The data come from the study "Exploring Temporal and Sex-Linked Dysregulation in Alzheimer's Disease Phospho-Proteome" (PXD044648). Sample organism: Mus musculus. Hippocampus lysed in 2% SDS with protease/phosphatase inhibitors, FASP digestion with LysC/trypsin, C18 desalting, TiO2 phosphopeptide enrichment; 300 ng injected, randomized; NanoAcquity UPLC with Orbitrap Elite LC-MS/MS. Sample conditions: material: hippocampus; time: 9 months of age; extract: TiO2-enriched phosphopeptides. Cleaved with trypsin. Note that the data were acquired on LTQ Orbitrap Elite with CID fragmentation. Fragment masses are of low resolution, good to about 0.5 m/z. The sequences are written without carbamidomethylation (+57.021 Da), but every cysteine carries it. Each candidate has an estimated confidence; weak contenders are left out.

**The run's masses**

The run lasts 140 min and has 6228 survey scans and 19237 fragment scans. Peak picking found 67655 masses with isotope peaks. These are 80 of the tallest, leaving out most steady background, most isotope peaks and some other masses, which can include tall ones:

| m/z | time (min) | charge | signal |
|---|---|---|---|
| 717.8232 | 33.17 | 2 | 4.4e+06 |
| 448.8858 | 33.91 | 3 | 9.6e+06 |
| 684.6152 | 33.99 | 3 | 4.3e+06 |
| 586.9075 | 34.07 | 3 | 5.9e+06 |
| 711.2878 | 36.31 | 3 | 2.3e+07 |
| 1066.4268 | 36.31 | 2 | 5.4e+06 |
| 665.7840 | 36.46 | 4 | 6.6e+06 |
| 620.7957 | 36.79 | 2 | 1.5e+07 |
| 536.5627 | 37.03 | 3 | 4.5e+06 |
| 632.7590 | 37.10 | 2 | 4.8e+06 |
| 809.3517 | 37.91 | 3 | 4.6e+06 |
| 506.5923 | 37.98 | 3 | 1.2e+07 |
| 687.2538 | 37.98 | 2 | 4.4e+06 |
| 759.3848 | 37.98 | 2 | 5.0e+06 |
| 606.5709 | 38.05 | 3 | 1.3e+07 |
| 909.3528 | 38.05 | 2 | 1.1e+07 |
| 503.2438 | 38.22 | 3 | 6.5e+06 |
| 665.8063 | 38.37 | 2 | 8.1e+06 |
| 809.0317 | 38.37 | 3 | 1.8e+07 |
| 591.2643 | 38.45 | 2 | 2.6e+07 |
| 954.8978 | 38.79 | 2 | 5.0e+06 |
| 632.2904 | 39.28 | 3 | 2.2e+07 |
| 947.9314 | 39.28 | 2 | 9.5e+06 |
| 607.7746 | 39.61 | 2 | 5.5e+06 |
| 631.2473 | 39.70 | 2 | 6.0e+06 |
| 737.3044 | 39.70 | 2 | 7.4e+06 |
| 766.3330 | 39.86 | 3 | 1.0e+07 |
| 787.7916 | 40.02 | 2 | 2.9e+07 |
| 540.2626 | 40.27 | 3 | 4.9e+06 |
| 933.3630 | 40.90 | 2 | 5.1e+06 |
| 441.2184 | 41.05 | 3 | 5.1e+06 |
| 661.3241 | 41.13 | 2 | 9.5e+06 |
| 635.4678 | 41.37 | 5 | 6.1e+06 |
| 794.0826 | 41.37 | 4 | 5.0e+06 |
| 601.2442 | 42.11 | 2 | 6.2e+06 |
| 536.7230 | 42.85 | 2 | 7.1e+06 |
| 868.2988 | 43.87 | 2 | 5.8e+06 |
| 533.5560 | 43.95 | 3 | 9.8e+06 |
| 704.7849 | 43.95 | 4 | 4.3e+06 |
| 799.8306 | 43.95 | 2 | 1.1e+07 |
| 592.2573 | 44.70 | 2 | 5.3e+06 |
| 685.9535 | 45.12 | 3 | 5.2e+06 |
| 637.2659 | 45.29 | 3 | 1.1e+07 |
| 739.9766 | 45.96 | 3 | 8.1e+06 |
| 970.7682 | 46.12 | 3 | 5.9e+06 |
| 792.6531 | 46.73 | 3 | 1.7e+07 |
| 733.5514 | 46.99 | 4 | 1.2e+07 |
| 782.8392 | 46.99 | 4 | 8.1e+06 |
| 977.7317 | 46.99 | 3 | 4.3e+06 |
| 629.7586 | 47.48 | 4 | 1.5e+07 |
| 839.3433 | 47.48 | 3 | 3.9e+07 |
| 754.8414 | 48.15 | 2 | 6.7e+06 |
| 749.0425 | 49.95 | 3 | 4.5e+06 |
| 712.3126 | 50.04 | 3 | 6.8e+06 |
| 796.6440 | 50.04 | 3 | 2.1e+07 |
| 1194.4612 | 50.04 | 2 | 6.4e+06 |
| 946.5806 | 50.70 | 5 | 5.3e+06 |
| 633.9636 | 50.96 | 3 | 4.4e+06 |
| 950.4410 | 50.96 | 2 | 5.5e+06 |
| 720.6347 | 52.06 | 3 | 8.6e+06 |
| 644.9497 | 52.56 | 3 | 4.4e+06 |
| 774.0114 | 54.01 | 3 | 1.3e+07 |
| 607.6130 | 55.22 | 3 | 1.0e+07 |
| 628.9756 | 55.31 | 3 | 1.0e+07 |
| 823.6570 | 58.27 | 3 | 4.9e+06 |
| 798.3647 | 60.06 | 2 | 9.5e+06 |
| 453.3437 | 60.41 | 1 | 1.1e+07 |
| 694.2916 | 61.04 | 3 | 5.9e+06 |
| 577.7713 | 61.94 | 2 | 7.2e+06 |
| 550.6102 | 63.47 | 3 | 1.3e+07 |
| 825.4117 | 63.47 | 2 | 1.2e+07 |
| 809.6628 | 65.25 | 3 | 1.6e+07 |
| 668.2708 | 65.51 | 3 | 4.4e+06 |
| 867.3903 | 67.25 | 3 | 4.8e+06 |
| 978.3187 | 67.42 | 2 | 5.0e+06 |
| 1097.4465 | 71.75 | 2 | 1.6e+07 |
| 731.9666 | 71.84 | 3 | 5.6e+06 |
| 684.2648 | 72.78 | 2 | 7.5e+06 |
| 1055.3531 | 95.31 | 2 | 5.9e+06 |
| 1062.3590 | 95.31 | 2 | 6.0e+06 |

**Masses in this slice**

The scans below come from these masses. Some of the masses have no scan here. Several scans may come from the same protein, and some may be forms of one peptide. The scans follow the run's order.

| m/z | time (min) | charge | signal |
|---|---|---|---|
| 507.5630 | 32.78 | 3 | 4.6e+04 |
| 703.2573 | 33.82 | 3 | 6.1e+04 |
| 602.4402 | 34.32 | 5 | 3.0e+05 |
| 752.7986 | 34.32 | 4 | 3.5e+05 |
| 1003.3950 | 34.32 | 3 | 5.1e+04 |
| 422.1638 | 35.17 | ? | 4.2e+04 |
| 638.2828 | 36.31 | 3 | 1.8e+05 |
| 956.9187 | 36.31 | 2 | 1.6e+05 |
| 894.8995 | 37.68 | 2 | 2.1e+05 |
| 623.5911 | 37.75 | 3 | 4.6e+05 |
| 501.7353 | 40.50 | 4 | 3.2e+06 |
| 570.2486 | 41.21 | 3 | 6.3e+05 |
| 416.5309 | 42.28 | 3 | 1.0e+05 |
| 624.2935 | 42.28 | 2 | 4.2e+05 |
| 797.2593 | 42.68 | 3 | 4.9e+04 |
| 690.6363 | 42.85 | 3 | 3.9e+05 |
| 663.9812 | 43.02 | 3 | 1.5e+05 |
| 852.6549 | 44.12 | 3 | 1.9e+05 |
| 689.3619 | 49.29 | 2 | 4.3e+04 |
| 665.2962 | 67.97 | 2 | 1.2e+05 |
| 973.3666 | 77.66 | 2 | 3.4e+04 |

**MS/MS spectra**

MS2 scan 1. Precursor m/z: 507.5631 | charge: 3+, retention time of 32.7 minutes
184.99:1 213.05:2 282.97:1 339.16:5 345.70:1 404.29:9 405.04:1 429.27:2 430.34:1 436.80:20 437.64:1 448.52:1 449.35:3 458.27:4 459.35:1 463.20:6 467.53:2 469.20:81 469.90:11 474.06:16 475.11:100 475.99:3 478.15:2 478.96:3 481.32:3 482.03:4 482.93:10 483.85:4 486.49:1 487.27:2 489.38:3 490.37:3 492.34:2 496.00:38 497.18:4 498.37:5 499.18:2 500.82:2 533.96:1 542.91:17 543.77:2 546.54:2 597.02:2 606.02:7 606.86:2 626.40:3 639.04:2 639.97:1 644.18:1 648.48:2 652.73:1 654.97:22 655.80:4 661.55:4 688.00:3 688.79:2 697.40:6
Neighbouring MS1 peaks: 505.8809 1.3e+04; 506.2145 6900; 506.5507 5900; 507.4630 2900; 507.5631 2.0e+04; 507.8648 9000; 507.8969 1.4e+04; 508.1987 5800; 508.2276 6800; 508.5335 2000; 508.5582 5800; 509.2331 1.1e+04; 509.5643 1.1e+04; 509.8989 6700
Call: DPGS[+79.9663]PRGSEEPGKK - 98%
Source protein: Arf-GAP with GTPase, ANK repeat and PH domain-containing protein 2 (Agap2, Q3UHD9)
Fragment annotation: prec-H3PO4³⁺ (475.11); y13³⁺ (469.20); y12²⁺ (654.97); y10²⁺ (542.91); y12-H3PO4³⁺ (404.29); y12-H3PO4²⁺ (606.02); b4-H3PO4 (339.16); b13²⁺ (688.00); y11²⁺ (626.40); y4 (429.27); b2 (213.05)

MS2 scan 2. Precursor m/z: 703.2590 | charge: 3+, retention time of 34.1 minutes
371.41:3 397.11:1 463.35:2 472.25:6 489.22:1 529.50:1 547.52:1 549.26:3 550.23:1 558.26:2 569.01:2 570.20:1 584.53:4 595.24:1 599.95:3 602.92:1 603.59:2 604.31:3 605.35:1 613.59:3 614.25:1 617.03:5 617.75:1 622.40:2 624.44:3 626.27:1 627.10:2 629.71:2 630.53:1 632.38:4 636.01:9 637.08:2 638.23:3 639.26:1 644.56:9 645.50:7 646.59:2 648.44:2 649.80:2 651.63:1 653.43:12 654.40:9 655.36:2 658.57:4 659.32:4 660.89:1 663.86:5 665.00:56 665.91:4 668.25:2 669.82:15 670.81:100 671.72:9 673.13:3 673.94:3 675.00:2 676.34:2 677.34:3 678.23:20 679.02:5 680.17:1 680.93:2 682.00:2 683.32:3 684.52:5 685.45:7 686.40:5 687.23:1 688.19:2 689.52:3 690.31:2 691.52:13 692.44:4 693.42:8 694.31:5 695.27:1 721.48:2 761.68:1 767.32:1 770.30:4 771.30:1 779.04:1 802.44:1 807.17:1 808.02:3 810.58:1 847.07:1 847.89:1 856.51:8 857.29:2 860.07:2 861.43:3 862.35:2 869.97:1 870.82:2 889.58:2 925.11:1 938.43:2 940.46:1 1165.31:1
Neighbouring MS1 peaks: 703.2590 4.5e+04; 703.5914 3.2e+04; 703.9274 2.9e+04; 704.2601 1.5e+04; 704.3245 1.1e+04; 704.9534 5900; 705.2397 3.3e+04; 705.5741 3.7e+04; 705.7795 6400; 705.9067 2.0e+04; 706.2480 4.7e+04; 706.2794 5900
Call: DSGHGDS[+79.9663]EQGDSDHDVTNR - 95%
Source protein: MKIAA1400 protein (Pcdh10, Q80TE2)
Fragment annotation: prec-H3PO4³⁺ (670.81); y18³⁺ (665.00); y12-NH3²⁺ or y12-H2O²⁺ (678.23); y17³⁺ (636.01); y13²⁺ (770.30); y5 (604.31); b7-H3PO4 (638.23); b17-H3PO4²⁺ (861.43); y11²⁺ (622.40); y10²⁺ (558.26); y5 isotope (605.35); b7-H3PO4 isotope (639.26)

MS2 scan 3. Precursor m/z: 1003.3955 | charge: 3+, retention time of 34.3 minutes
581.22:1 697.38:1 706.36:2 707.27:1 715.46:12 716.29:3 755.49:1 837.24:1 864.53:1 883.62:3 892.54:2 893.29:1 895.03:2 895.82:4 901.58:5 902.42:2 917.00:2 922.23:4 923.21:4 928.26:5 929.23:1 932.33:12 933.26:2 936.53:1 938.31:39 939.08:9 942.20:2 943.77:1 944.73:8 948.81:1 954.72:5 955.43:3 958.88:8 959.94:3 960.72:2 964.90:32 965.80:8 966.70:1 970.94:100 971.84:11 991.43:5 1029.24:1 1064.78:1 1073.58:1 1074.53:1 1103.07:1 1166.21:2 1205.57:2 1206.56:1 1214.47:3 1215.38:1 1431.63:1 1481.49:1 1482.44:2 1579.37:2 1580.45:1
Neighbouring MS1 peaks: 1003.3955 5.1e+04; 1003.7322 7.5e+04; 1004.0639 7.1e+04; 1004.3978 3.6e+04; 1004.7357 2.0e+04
Call: KGS[+79.9663]LDS[+79.9663]DNDDEKDPQHSSNATHHADK - 90%
Source protein: Anion exchange protein (Slc4a4, E9Q8N8)
Fragment annotation: prec-H3PO4³⁺ (970.94); y13²⁺ (715.46); y17²⁺ (958.88); y25-H3PO4³⁺ (928.26); y16²⁺ (901.58); y21²⁺ (1214.47); y21-H2O²⁺ (1205.57)

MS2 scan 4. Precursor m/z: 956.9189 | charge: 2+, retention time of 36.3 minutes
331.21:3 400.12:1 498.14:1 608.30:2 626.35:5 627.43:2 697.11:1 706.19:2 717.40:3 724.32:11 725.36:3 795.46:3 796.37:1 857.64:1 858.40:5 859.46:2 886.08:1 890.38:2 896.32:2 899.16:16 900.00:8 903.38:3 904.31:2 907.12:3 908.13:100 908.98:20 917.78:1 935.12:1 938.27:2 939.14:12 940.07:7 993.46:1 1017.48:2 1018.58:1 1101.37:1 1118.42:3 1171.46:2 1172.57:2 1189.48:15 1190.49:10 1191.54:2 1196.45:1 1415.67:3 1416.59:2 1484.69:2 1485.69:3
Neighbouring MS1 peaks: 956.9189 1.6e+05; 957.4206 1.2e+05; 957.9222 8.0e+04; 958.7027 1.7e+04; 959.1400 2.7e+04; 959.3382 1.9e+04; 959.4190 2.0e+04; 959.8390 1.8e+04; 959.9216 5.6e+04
Call: SREQSESVNTAPES[+79.9663]PSK - 95%
Source protein: BRCA1-associated protein (Brap, Q99MP8)
Fragment annotation: prec-H3PO4²⁺ (908.13); b11 (1189.48); y6 (724.32); b11 isotope (1190.49); y6-H3PO4 (626.35); b10 (1118.42); b6 (717.40); b8 (903.38); y7 (795.46); y6 isotope (725.36); b13 (1415.67); y3 (331.21); b14-H3PO4 (1484.69); b9 (1017.48); b8 isotope (904.31); b13 isotope (1416.59); y7 isotope (796.37); b9 isotope (1018.58)

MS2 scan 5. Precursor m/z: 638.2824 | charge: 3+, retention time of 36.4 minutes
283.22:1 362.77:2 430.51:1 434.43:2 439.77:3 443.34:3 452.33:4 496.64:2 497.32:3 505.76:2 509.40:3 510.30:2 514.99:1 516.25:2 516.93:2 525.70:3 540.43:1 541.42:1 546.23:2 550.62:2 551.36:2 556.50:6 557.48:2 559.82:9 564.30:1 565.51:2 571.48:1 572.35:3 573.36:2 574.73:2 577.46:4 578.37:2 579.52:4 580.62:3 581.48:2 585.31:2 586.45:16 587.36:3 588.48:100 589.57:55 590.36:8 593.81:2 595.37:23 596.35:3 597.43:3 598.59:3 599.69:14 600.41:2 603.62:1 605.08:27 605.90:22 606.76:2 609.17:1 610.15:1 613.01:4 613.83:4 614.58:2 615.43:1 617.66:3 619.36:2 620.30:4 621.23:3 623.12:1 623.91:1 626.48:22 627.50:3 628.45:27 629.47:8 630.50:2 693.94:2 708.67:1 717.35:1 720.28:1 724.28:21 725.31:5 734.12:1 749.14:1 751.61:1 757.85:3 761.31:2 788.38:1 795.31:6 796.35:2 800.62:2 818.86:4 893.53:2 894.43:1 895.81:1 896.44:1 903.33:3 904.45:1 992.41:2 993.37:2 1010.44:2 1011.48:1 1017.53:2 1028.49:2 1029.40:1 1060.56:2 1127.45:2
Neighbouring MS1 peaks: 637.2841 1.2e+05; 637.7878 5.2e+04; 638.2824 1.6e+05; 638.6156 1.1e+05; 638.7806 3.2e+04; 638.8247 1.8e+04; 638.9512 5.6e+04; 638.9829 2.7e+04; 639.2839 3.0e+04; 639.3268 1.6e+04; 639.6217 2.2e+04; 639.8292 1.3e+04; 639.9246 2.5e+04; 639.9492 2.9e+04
The same neutral mass as scan 4, at another charge and at about the same time. The peaks in common include scan 4's b8, y6 and y7.
Call: SREQSESVNTAPES[+79.9663]PSK - 70%; or SREQSESVNTAPESPS[+79.9663]K - 25%
Source protein: BRCA1-associated protein (Brap, Q99MP8)
Fragment annotation, assuming the first: b5 (588.48); b11²⁺ (595.37); y6-H3PO4 (626.48); y6 (724.28); b11-H2O²⁺ (586.45); b10²⁺ (559.82); y7 (795.31); y6 isotope (725.31); b8²⁺ (452.33); b8 (903.33); y6-H3PO4 isotope (627.50); b9²⁺ (509.40); y9²⁺ (505.76); y7 isotope (796.35); y9 (1010.44); b8 isotope (904.45)

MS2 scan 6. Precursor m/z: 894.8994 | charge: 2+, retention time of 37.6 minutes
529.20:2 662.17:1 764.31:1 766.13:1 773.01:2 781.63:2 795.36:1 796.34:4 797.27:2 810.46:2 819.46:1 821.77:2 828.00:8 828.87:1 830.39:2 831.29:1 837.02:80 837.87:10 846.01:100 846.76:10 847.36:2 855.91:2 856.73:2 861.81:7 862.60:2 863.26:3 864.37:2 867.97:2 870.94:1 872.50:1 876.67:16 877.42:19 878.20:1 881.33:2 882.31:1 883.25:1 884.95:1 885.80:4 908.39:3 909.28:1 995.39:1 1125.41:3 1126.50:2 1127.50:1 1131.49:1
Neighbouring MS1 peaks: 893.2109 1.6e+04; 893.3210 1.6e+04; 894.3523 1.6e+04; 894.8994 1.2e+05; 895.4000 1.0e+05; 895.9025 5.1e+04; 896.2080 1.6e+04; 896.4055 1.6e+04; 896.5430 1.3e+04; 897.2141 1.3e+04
Call: EEQELHDIHS[+79.9663]TRSK - 40%; or EEQELHDIHSTRS[+79.9663]K - 30%; or EEQELHDIHST[+79.9663]RSK - 20%
Source protein: Neuronal membrane glycoprotein M6-a (Gpm6a, P35802)
Fragment annotation, assuming the first: prec-H3PO4²⁺ (846.01); prec-H2O²⁺ (885.80); y7 (908.39); b7-H2O (863.26); b13-H3PO4²⁺ (773.01); y13²⁺ (830.39); b7 (881.33); y7-H3PO4 (810.46); b7 isotope (882.31); y7 isotope (909.28)

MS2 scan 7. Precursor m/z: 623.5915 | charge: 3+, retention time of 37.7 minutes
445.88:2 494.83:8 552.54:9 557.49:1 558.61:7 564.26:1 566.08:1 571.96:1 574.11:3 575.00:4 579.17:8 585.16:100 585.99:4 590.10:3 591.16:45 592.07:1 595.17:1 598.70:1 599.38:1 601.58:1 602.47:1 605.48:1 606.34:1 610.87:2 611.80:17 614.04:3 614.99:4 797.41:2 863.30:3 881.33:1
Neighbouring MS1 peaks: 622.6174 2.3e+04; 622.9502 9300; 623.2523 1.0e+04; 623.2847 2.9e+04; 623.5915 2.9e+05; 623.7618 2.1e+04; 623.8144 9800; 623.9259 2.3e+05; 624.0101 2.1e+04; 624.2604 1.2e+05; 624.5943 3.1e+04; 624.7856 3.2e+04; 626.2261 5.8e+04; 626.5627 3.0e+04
Call: EEQELHDIHS[+79.9663]TRS[+79.9663]K - 45%; or EEQELHDIHST[+79.9663]RS[+79.9663]K - 25%; or EEQELHDIHS[+79.9663]T[+79.9663]RSK - 20%
Source protein: Neuronal membrane glycoprotein M6-a (Gpm6a, P35802)
Fragment annotation, assuming the first: prec-H3PO4³⁺ (591.16); y9-H2O²⁺ (611.80); y8²⁺ (552.54); b7-H2O (863.30); y7-H3PO4²⁺ (445.88)

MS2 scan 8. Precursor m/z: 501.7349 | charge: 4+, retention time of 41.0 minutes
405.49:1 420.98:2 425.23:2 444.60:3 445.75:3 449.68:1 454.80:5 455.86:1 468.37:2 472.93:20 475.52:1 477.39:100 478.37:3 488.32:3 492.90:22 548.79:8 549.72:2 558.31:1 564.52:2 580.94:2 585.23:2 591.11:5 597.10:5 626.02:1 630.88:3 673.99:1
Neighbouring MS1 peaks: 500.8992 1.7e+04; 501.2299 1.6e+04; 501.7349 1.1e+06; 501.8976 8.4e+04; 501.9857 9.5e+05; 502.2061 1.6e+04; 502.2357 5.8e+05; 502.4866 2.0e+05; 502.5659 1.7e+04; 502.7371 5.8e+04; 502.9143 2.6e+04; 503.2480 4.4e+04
Call: SKEEQELHDIHSTRS[+79.9663]K - 40%; or SKEEQELHDIHS[+79.9663]TRSK - 35%; or SKEEQELHDIHST[+79.9663]RSK - 15%; or S[+79.9663]KEEQELHDIHSTRSK - 5%
Source protein: Neuronal membrane glycoprotein M6-a (Gpm6a, P35802)
Fragment annotation, assuming the first: prec-H3PO4⁴⁺ (477.39); b9²⁺ (548.79); y7²⁺ (454.80); y9²⁺ (580.94)

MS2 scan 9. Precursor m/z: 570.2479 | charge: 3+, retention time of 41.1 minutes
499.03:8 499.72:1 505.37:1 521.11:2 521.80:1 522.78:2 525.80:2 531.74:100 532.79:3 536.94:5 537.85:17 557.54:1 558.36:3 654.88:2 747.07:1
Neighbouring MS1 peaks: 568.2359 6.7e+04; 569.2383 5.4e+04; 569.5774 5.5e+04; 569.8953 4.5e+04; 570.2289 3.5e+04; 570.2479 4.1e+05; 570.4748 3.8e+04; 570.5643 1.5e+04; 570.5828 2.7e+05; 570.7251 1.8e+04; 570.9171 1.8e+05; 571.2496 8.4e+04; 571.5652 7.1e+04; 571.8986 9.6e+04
Call: ESALS[+79.9663]RASDES[+79.9663]LRK - 25%; or ESALSRAS[+79.9663]DES[+79.9663]LRK - 15%; or ES[+79.9663]ALSRAS[+79.9663]DESLRK - 15%; or ES[+79.9663]ALS[+79.9663]RASDESLRK - 15%
Source protein: Sodium-dependent phosphate transporter 2 (Slc20a2, Q80UP8), if the peptide is right
Fragment annotation, assuming the first: prec-H3PO4³⁺ (537.85); b9²⁺ (499.03)

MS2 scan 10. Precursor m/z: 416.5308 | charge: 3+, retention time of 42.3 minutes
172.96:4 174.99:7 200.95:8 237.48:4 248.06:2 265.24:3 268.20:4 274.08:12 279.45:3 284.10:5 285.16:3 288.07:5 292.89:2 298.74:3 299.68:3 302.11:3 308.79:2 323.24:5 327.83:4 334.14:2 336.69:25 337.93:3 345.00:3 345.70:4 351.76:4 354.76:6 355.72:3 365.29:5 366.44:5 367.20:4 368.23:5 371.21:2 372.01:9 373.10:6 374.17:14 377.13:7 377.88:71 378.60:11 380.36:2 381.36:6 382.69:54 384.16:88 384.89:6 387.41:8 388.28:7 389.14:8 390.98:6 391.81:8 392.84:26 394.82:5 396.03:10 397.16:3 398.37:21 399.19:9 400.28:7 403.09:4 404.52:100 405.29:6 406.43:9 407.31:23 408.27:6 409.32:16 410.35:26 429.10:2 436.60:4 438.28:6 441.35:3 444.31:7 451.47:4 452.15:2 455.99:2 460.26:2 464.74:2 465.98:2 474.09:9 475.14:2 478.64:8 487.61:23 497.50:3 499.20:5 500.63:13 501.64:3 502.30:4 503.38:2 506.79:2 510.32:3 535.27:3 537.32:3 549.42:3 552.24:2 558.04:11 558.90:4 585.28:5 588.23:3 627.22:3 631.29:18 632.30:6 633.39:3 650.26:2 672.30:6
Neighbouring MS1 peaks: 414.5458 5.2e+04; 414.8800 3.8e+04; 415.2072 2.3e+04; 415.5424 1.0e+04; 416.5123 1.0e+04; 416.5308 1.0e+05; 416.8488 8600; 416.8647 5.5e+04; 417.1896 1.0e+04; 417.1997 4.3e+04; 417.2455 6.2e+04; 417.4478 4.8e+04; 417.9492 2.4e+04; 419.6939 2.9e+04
Call: RSYAS[+79.9663]ETVVR - 95%
Source protein: Glial fibrillary acidic protein (Gfap, P03995)
Fragment annotation: prec-H3PO4³⁺ (384.16); y6-H3PO4²⁺ (336.69); b8²⁺ (487.61); b3 (407.31); y2 or b5-H3PO4²⁺ (274.08); b6-H2O²⁺ (378.60); y4 (474.09); b3 isotope (408.27); y4 isotope (475.14)

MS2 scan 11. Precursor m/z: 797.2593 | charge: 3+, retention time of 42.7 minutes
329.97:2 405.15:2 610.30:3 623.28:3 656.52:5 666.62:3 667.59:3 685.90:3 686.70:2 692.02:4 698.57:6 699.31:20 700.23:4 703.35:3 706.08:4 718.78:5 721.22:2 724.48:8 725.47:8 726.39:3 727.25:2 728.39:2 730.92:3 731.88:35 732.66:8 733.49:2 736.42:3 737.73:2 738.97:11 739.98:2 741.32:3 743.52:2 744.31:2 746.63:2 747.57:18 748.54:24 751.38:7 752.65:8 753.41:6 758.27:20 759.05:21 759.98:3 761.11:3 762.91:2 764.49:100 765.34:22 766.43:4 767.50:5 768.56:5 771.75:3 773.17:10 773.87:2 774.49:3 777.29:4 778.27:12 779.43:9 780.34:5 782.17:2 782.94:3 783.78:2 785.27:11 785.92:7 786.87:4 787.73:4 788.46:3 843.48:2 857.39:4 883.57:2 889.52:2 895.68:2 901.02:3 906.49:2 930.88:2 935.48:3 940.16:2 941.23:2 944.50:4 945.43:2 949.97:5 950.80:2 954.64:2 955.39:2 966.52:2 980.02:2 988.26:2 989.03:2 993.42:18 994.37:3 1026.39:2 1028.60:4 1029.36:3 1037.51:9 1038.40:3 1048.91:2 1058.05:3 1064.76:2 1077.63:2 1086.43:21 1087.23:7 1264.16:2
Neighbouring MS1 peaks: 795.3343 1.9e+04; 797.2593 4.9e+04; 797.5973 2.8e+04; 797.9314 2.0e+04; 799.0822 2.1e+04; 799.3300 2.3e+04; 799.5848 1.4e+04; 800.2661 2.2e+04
Call: AFGESST[+79.9663]ES[+79.9663]DEDEEEGCSHK - 40%; or AFGESST[+79.9663]ESDEDEEEGCS[+79.9663]HK - 15%; or AFGESS[+79.9663]TES[+79.9663]DEDEEEGCSHK - 15%; or AFGESS[+79.9663]TESDEDEEEGCS[+79.9663]HK - 5%
Source protein: E3 ubiquitin-protein ligase PPP1R11 (Ppp1r11, Q8K1L5), if the peptide is right
Fragment annotation, assuming the first: prec-H3PO4³⁺ (764.49); y18²⁺ (1086.43); y6-H2O or b12-H2O²⁺ (699.31); y16²⁺ (993.42); b13²⁺ (773.17); y18-H3PO4²⁺ (1037.51); y12²⁺ (751.38); y15²⁺ (949.97); y10²⁺ (610.30); b4 (405.15)

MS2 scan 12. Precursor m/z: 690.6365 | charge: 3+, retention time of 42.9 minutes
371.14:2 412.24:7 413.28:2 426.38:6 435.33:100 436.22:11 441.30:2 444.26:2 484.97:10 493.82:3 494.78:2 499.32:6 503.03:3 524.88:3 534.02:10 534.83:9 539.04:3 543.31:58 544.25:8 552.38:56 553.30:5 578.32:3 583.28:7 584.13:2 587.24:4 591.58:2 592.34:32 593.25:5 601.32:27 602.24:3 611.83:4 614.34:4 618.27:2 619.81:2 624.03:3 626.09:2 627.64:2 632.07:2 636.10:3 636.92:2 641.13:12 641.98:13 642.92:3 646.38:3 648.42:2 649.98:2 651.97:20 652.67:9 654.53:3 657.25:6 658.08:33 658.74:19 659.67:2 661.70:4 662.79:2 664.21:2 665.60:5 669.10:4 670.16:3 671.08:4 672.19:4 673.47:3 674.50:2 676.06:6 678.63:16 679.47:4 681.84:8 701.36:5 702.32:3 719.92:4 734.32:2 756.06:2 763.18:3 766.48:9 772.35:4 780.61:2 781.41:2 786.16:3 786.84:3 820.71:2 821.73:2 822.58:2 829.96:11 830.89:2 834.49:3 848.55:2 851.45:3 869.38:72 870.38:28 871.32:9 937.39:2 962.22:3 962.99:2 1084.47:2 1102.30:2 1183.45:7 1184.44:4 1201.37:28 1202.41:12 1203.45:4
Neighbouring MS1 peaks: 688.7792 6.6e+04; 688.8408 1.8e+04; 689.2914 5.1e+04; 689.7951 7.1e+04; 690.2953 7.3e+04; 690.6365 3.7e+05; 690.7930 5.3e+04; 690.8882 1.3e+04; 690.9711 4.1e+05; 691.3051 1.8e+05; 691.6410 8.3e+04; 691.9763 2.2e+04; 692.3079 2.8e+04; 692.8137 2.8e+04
Call: RSSQPS[+79.9663]PT[+79.9663]TVPASDSPPAK - 30%; or RS[+79.9663]SQPS[+79.9663]PTTVPASDSPPAK - 25%; or RSS[+79.9663]QPS[+79.9663]PTTVPASDSPPAK - 15%; or RS[+79.9663]SQPSPT[+79.9663]TVPASDSPPAK - 10%
Source protein: MAP7 domain-containing protein 1 (Map7d1, A2AJI0), if the peptide is right
Fragment annotation, assuming the first: y9²⁺ (435.33); y9 (869.38); prec-H3PO4³⁺ (658.08); b10-H2O²⁺ (592.34); b10 (1201.37); b10 isotope (1202.41); b11-H2O²⁺ or b11-NH3²⁺ (641.13); b15²⁺ (829.96); y10²⁺ (484.97); y4 (412.24); y5 (499.32); y7 (701.36); y8 (772.35); y6 (614.34); b9 (1102.30); y4 isotope (413.28)

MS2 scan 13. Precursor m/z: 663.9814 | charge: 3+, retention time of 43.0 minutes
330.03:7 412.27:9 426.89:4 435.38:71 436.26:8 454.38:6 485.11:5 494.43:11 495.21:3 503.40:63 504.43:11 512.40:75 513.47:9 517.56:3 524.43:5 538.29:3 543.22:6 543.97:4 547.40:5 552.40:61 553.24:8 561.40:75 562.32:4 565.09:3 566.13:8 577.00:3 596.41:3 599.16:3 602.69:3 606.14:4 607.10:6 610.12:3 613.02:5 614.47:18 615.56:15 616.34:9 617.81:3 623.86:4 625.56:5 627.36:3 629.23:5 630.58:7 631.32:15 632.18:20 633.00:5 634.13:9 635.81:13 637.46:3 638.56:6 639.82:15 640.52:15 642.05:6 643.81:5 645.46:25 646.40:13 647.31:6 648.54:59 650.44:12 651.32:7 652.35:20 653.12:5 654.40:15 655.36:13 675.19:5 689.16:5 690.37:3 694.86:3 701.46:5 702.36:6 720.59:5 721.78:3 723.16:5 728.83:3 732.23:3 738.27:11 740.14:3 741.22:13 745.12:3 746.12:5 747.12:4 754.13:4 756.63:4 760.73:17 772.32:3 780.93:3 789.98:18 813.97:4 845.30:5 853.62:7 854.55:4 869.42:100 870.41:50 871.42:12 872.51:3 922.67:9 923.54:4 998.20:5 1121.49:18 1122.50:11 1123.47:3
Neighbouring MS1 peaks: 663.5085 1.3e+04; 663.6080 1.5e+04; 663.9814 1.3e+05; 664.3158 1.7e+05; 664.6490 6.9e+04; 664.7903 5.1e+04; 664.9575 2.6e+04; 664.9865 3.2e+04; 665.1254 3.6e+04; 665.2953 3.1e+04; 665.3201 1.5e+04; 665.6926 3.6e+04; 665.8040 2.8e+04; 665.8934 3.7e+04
Call: RSSQPS[+79.9663]PTTVPASDSPPAK - 70%; or RSSQPSPT[+79.9663]TVPASDSPPAK - 15%
Source protein: MAP7 domain-containing protein 1 (Map7d1, A2AJI0)
Fragment annotation, assuming the first: y9 (869.42); b10²⁺ (561.40); y9²⁺ (435.38); b10-H2O²⁺ (552.40); y9 isotope (870.41); b12²⁺ (645.46); b10 (1121.49); y6 (614.47); b15²⁺ (789.98); prec-H3PO4³⁺ (631.32); b13-H3PO4²⁺ (639.82); b15-H3PO4²⁺ (741.22); b10 isotope (1122.50); y4 (412.27); b18²⁺ (922.67); y13²⁺ (634.13); b6 (723.16); y7 (701.46); y8 (772.32)

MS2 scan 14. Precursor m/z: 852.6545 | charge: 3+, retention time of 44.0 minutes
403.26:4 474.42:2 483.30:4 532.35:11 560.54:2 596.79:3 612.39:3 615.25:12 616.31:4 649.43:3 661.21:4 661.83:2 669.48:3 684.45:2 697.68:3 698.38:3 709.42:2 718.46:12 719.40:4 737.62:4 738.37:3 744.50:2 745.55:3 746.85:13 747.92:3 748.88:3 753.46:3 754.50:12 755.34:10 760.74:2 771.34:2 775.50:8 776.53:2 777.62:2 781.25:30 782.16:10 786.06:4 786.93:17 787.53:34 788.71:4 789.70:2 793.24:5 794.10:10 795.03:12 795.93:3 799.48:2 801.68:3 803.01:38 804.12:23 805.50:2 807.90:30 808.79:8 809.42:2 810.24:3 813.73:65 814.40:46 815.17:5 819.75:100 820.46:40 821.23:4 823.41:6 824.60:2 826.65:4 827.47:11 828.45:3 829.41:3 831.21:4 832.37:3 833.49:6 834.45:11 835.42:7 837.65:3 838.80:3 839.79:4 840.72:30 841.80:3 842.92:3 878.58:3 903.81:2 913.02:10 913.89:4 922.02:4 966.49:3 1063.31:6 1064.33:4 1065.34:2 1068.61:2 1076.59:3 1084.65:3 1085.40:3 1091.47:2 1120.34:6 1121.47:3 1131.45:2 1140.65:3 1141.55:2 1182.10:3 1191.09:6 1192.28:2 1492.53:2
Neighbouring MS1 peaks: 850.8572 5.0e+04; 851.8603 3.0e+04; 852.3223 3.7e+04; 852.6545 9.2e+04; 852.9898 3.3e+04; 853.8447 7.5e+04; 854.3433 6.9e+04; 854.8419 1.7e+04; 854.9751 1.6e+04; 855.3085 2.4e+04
Call: S[+79.9663]SDPDLSVNSDQESGVEDLS[+79.9663]CR - 35%; or SS[+79.9663]DPDLSVNSDQESGVEDLS[+79.9663]CR - 25%; or SSDPDLS[+79.9663]VNSDQESGVEDLS[+79.9663]CR - 10%; or SSDPDLS[+79.9663]VNSDQES[+79.9663]GVEDLSCR - 10%
Source protein: Phosphatidylinositol-3-phosphate phosphatase MTMR7 (Mtmr7, Q9Z2C9)
Fragment annotation, assuming the first: prec-H3PO4³⁺ (819.75); y13²⁺ (781.25); y4 (615.25)

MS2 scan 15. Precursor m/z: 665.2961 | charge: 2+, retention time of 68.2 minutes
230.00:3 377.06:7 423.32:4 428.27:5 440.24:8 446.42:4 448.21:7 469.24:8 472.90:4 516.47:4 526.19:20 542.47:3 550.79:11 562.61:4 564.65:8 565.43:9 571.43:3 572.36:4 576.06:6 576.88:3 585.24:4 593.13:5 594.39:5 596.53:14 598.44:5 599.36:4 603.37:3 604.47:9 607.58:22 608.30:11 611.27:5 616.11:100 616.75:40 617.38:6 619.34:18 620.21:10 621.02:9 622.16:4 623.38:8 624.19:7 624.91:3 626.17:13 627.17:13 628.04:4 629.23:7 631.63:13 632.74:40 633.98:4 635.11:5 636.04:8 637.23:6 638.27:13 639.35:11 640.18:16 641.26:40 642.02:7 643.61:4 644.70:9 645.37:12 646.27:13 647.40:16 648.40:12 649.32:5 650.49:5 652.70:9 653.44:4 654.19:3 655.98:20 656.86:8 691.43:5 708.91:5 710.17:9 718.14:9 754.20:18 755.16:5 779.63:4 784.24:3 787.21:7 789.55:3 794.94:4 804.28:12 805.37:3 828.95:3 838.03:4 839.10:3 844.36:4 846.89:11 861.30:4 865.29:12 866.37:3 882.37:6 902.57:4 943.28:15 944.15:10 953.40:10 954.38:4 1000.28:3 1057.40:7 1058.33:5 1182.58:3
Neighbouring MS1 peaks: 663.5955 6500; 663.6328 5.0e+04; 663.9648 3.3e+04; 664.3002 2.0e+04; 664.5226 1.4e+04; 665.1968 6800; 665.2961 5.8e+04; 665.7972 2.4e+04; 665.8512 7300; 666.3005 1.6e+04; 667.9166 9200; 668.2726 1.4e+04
Call: DNFAQDLGT[+79.9663]LR - 99%
Source protein: Glial fibrillary acidic protein (Gfap, P03995)
Fragment annotation: prec-H3PO4²⁺ (616.11); y4 (526.19); y6 (754.20); y7-NH3 (865.29); b7 (804.28); y9²⁺ (550.79); y8 (953.40); y3 (469.24); b4 (448.21); b10-H3PO4 (1057.40); b3 (377.06); b7-NH3 (787.21); b5 (576.06); y7 (882.37); b10-H3PO4 isotope (1058.33); y4-H3PO4 (428.27); y6 isotope (755.16); b8-NH3 (844.36); y8 isotope (954.38); b8 (861.30); y7-NH3 isotope (866.37); y7-H3PO4 (784.24); b7 isotope (805.37); b2 (230.00)

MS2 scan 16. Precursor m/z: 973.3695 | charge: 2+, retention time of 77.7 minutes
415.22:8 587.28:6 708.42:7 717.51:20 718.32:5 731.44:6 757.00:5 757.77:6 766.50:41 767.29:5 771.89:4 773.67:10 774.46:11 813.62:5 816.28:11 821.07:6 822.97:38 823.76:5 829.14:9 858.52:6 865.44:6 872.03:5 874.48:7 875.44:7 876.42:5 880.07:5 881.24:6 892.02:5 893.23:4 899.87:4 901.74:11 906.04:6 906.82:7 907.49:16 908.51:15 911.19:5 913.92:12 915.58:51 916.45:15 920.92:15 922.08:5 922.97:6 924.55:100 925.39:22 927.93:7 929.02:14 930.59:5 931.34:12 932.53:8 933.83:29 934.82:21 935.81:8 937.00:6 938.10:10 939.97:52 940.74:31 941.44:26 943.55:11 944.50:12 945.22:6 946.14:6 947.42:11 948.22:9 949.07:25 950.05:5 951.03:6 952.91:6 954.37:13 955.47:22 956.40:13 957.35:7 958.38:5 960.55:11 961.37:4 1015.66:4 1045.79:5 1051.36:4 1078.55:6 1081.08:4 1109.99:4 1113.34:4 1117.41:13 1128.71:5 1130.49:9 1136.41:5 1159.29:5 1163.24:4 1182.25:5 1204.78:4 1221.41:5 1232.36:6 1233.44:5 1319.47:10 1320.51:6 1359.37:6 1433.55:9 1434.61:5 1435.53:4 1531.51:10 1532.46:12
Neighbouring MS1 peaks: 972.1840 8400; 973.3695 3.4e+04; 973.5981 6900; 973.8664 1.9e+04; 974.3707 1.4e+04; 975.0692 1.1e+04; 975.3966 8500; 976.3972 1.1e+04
Call: WDLPDSDWDNDSSS[+79.9663]AR - 40%; or WDLPDSDWDNDS[+79.9663]SSAR - 30%; or WDLPDSDWDNDSS[+79.9663]SAR - 30%
Source protein: Spectrin beta chain (Sptbn2, Q68FG2)
Fragment annotation, assuming the first: prec-H3PO4²⁺ (924.55); y13²⁺ (766.50); y14²⁺ (822.97); y13-H3PO4²⁺ or y12²⁺ (717.51); y9 (1117.41); y8 (931.34); y7 (816.28); y11 (1319.47); y13 (1531.51); b9 (1130.49); y13-H3PO4 (1433.55); b7 (829.14); y8 isotope (932.53); b3 (415.22); y11 isotope (1320.51); b11 (1359.37); y5 (587.28); y10 (1232.36); y10 isotope (1233.44); y11-H3PO4 (1221.41)

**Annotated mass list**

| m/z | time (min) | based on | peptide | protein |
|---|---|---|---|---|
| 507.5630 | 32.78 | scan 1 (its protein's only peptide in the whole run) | DPGS[+79.9663]PRGSEEPGKK | Agap2 (rests on one peptide) |
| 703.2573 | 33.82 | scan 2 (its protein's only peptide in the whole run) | DSGHGDS[+79.9663]EQGDSDHDVTNR | Pcdh10 (rests on one peptide) |
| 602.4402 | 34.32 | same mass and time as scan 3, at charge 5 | KGS[+79.9663]LDS[+79.9663]DNDDEKDPQHSSNATHHADK | Slc4a4 |
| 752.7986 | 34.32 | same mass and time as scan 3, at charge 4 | KGS[+79.9663]LDS[+79.9663]DNDDEKDPQHSSNATHHADK | Slc4a4 |
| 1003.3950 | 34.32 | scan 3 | KGS[+79.9663]LDS[+79.9663]DNDDEKDPQHSSNATHHADK | Slc4a4 |
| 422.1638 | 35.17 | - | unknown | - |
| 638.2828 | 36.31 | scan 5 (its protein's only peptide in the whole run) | SREQSESVNTAPES[+79.9663]PSK (site uncertain) | Brap (rests on one peptide) |
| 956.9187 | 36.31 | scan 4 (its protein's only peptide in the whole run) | SREQSESVNTAPES[+79.9663]PSK | Brap (rests on one peptide) |
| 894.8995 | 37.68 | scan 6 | EEQELHDIHS[+79.9663]TRSK (site uncertain) | Gpm6a |
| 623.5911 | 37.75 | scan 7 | EEQELHDIHS[+79.9663]TRS[+79.9663]K (site uncertain) | Gpm6a |
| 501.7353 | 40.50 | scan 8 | SKEEQELHDIHSTRS[+79.9663]K (site uncertain) | Gpm6a |
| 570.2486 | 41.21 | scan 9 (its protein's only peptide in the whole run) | ESALS[+79.9663]RASDES[+79.9663]LRK (only a guess) | Slc20a2, if the peptide is right (rests on one peptide) |
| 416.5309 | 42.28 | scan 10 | RSYAS[+79.9663]ETVVR | Gfap |
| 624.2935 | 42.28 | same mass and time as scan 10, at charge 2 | RSYAS[+79.9663]ETVVR | Gfap |
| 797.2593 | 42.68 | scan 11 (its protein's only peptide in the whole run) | AFGESST[+79.9663]ES[+79.9663]DEDEEEGCSHK (only a guess) | Ppp1r11, if the peptide is right (rests on one peptide) |
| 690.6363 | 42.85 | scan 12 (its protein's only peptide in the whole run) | RSSQPS[+79.9663]PT[+79.9663]TVPASDSPPAK (only a guess) | Map7d1, if the peptide is right (rests on one peptide) |
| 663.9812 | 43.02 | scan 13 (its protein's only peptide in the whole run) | RSSQPS[+79.9663]PTTVPASDSPPAK (site uncertain) | Map7d1 (rests on one peptide) |
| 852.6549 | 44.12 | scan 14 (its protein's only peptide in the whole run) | S[+79.9663]SDPDLSVNSDQESGVEDLS[+79.9663]CR (site uncertain) | Mtmr7 (rests on one peptide) |
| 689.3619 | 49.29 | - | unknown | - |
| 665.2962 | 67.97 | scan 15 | DNFAQDLGT[+79.9663]LR | Gfap |
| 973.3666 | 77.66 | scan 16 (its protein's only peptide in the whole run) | WDLPDSDWDNDSSS[+79.9663]AR (site uncertain) | Sptbn2 (rests on one peptide) |

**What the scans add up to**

- Scans 6, 7 and 8: 2 peptides of Neuronal membrane glycoprotein M6-a (Gpm6a, P35802). These scans cover residues 256-271 of its 278 residues.
- Scans 10 and 15: 2 peptides of Glial fibrillary acidic protein (Gfap, P03995). These scans cover residues 11-20 and 139-149 of its 430 residues.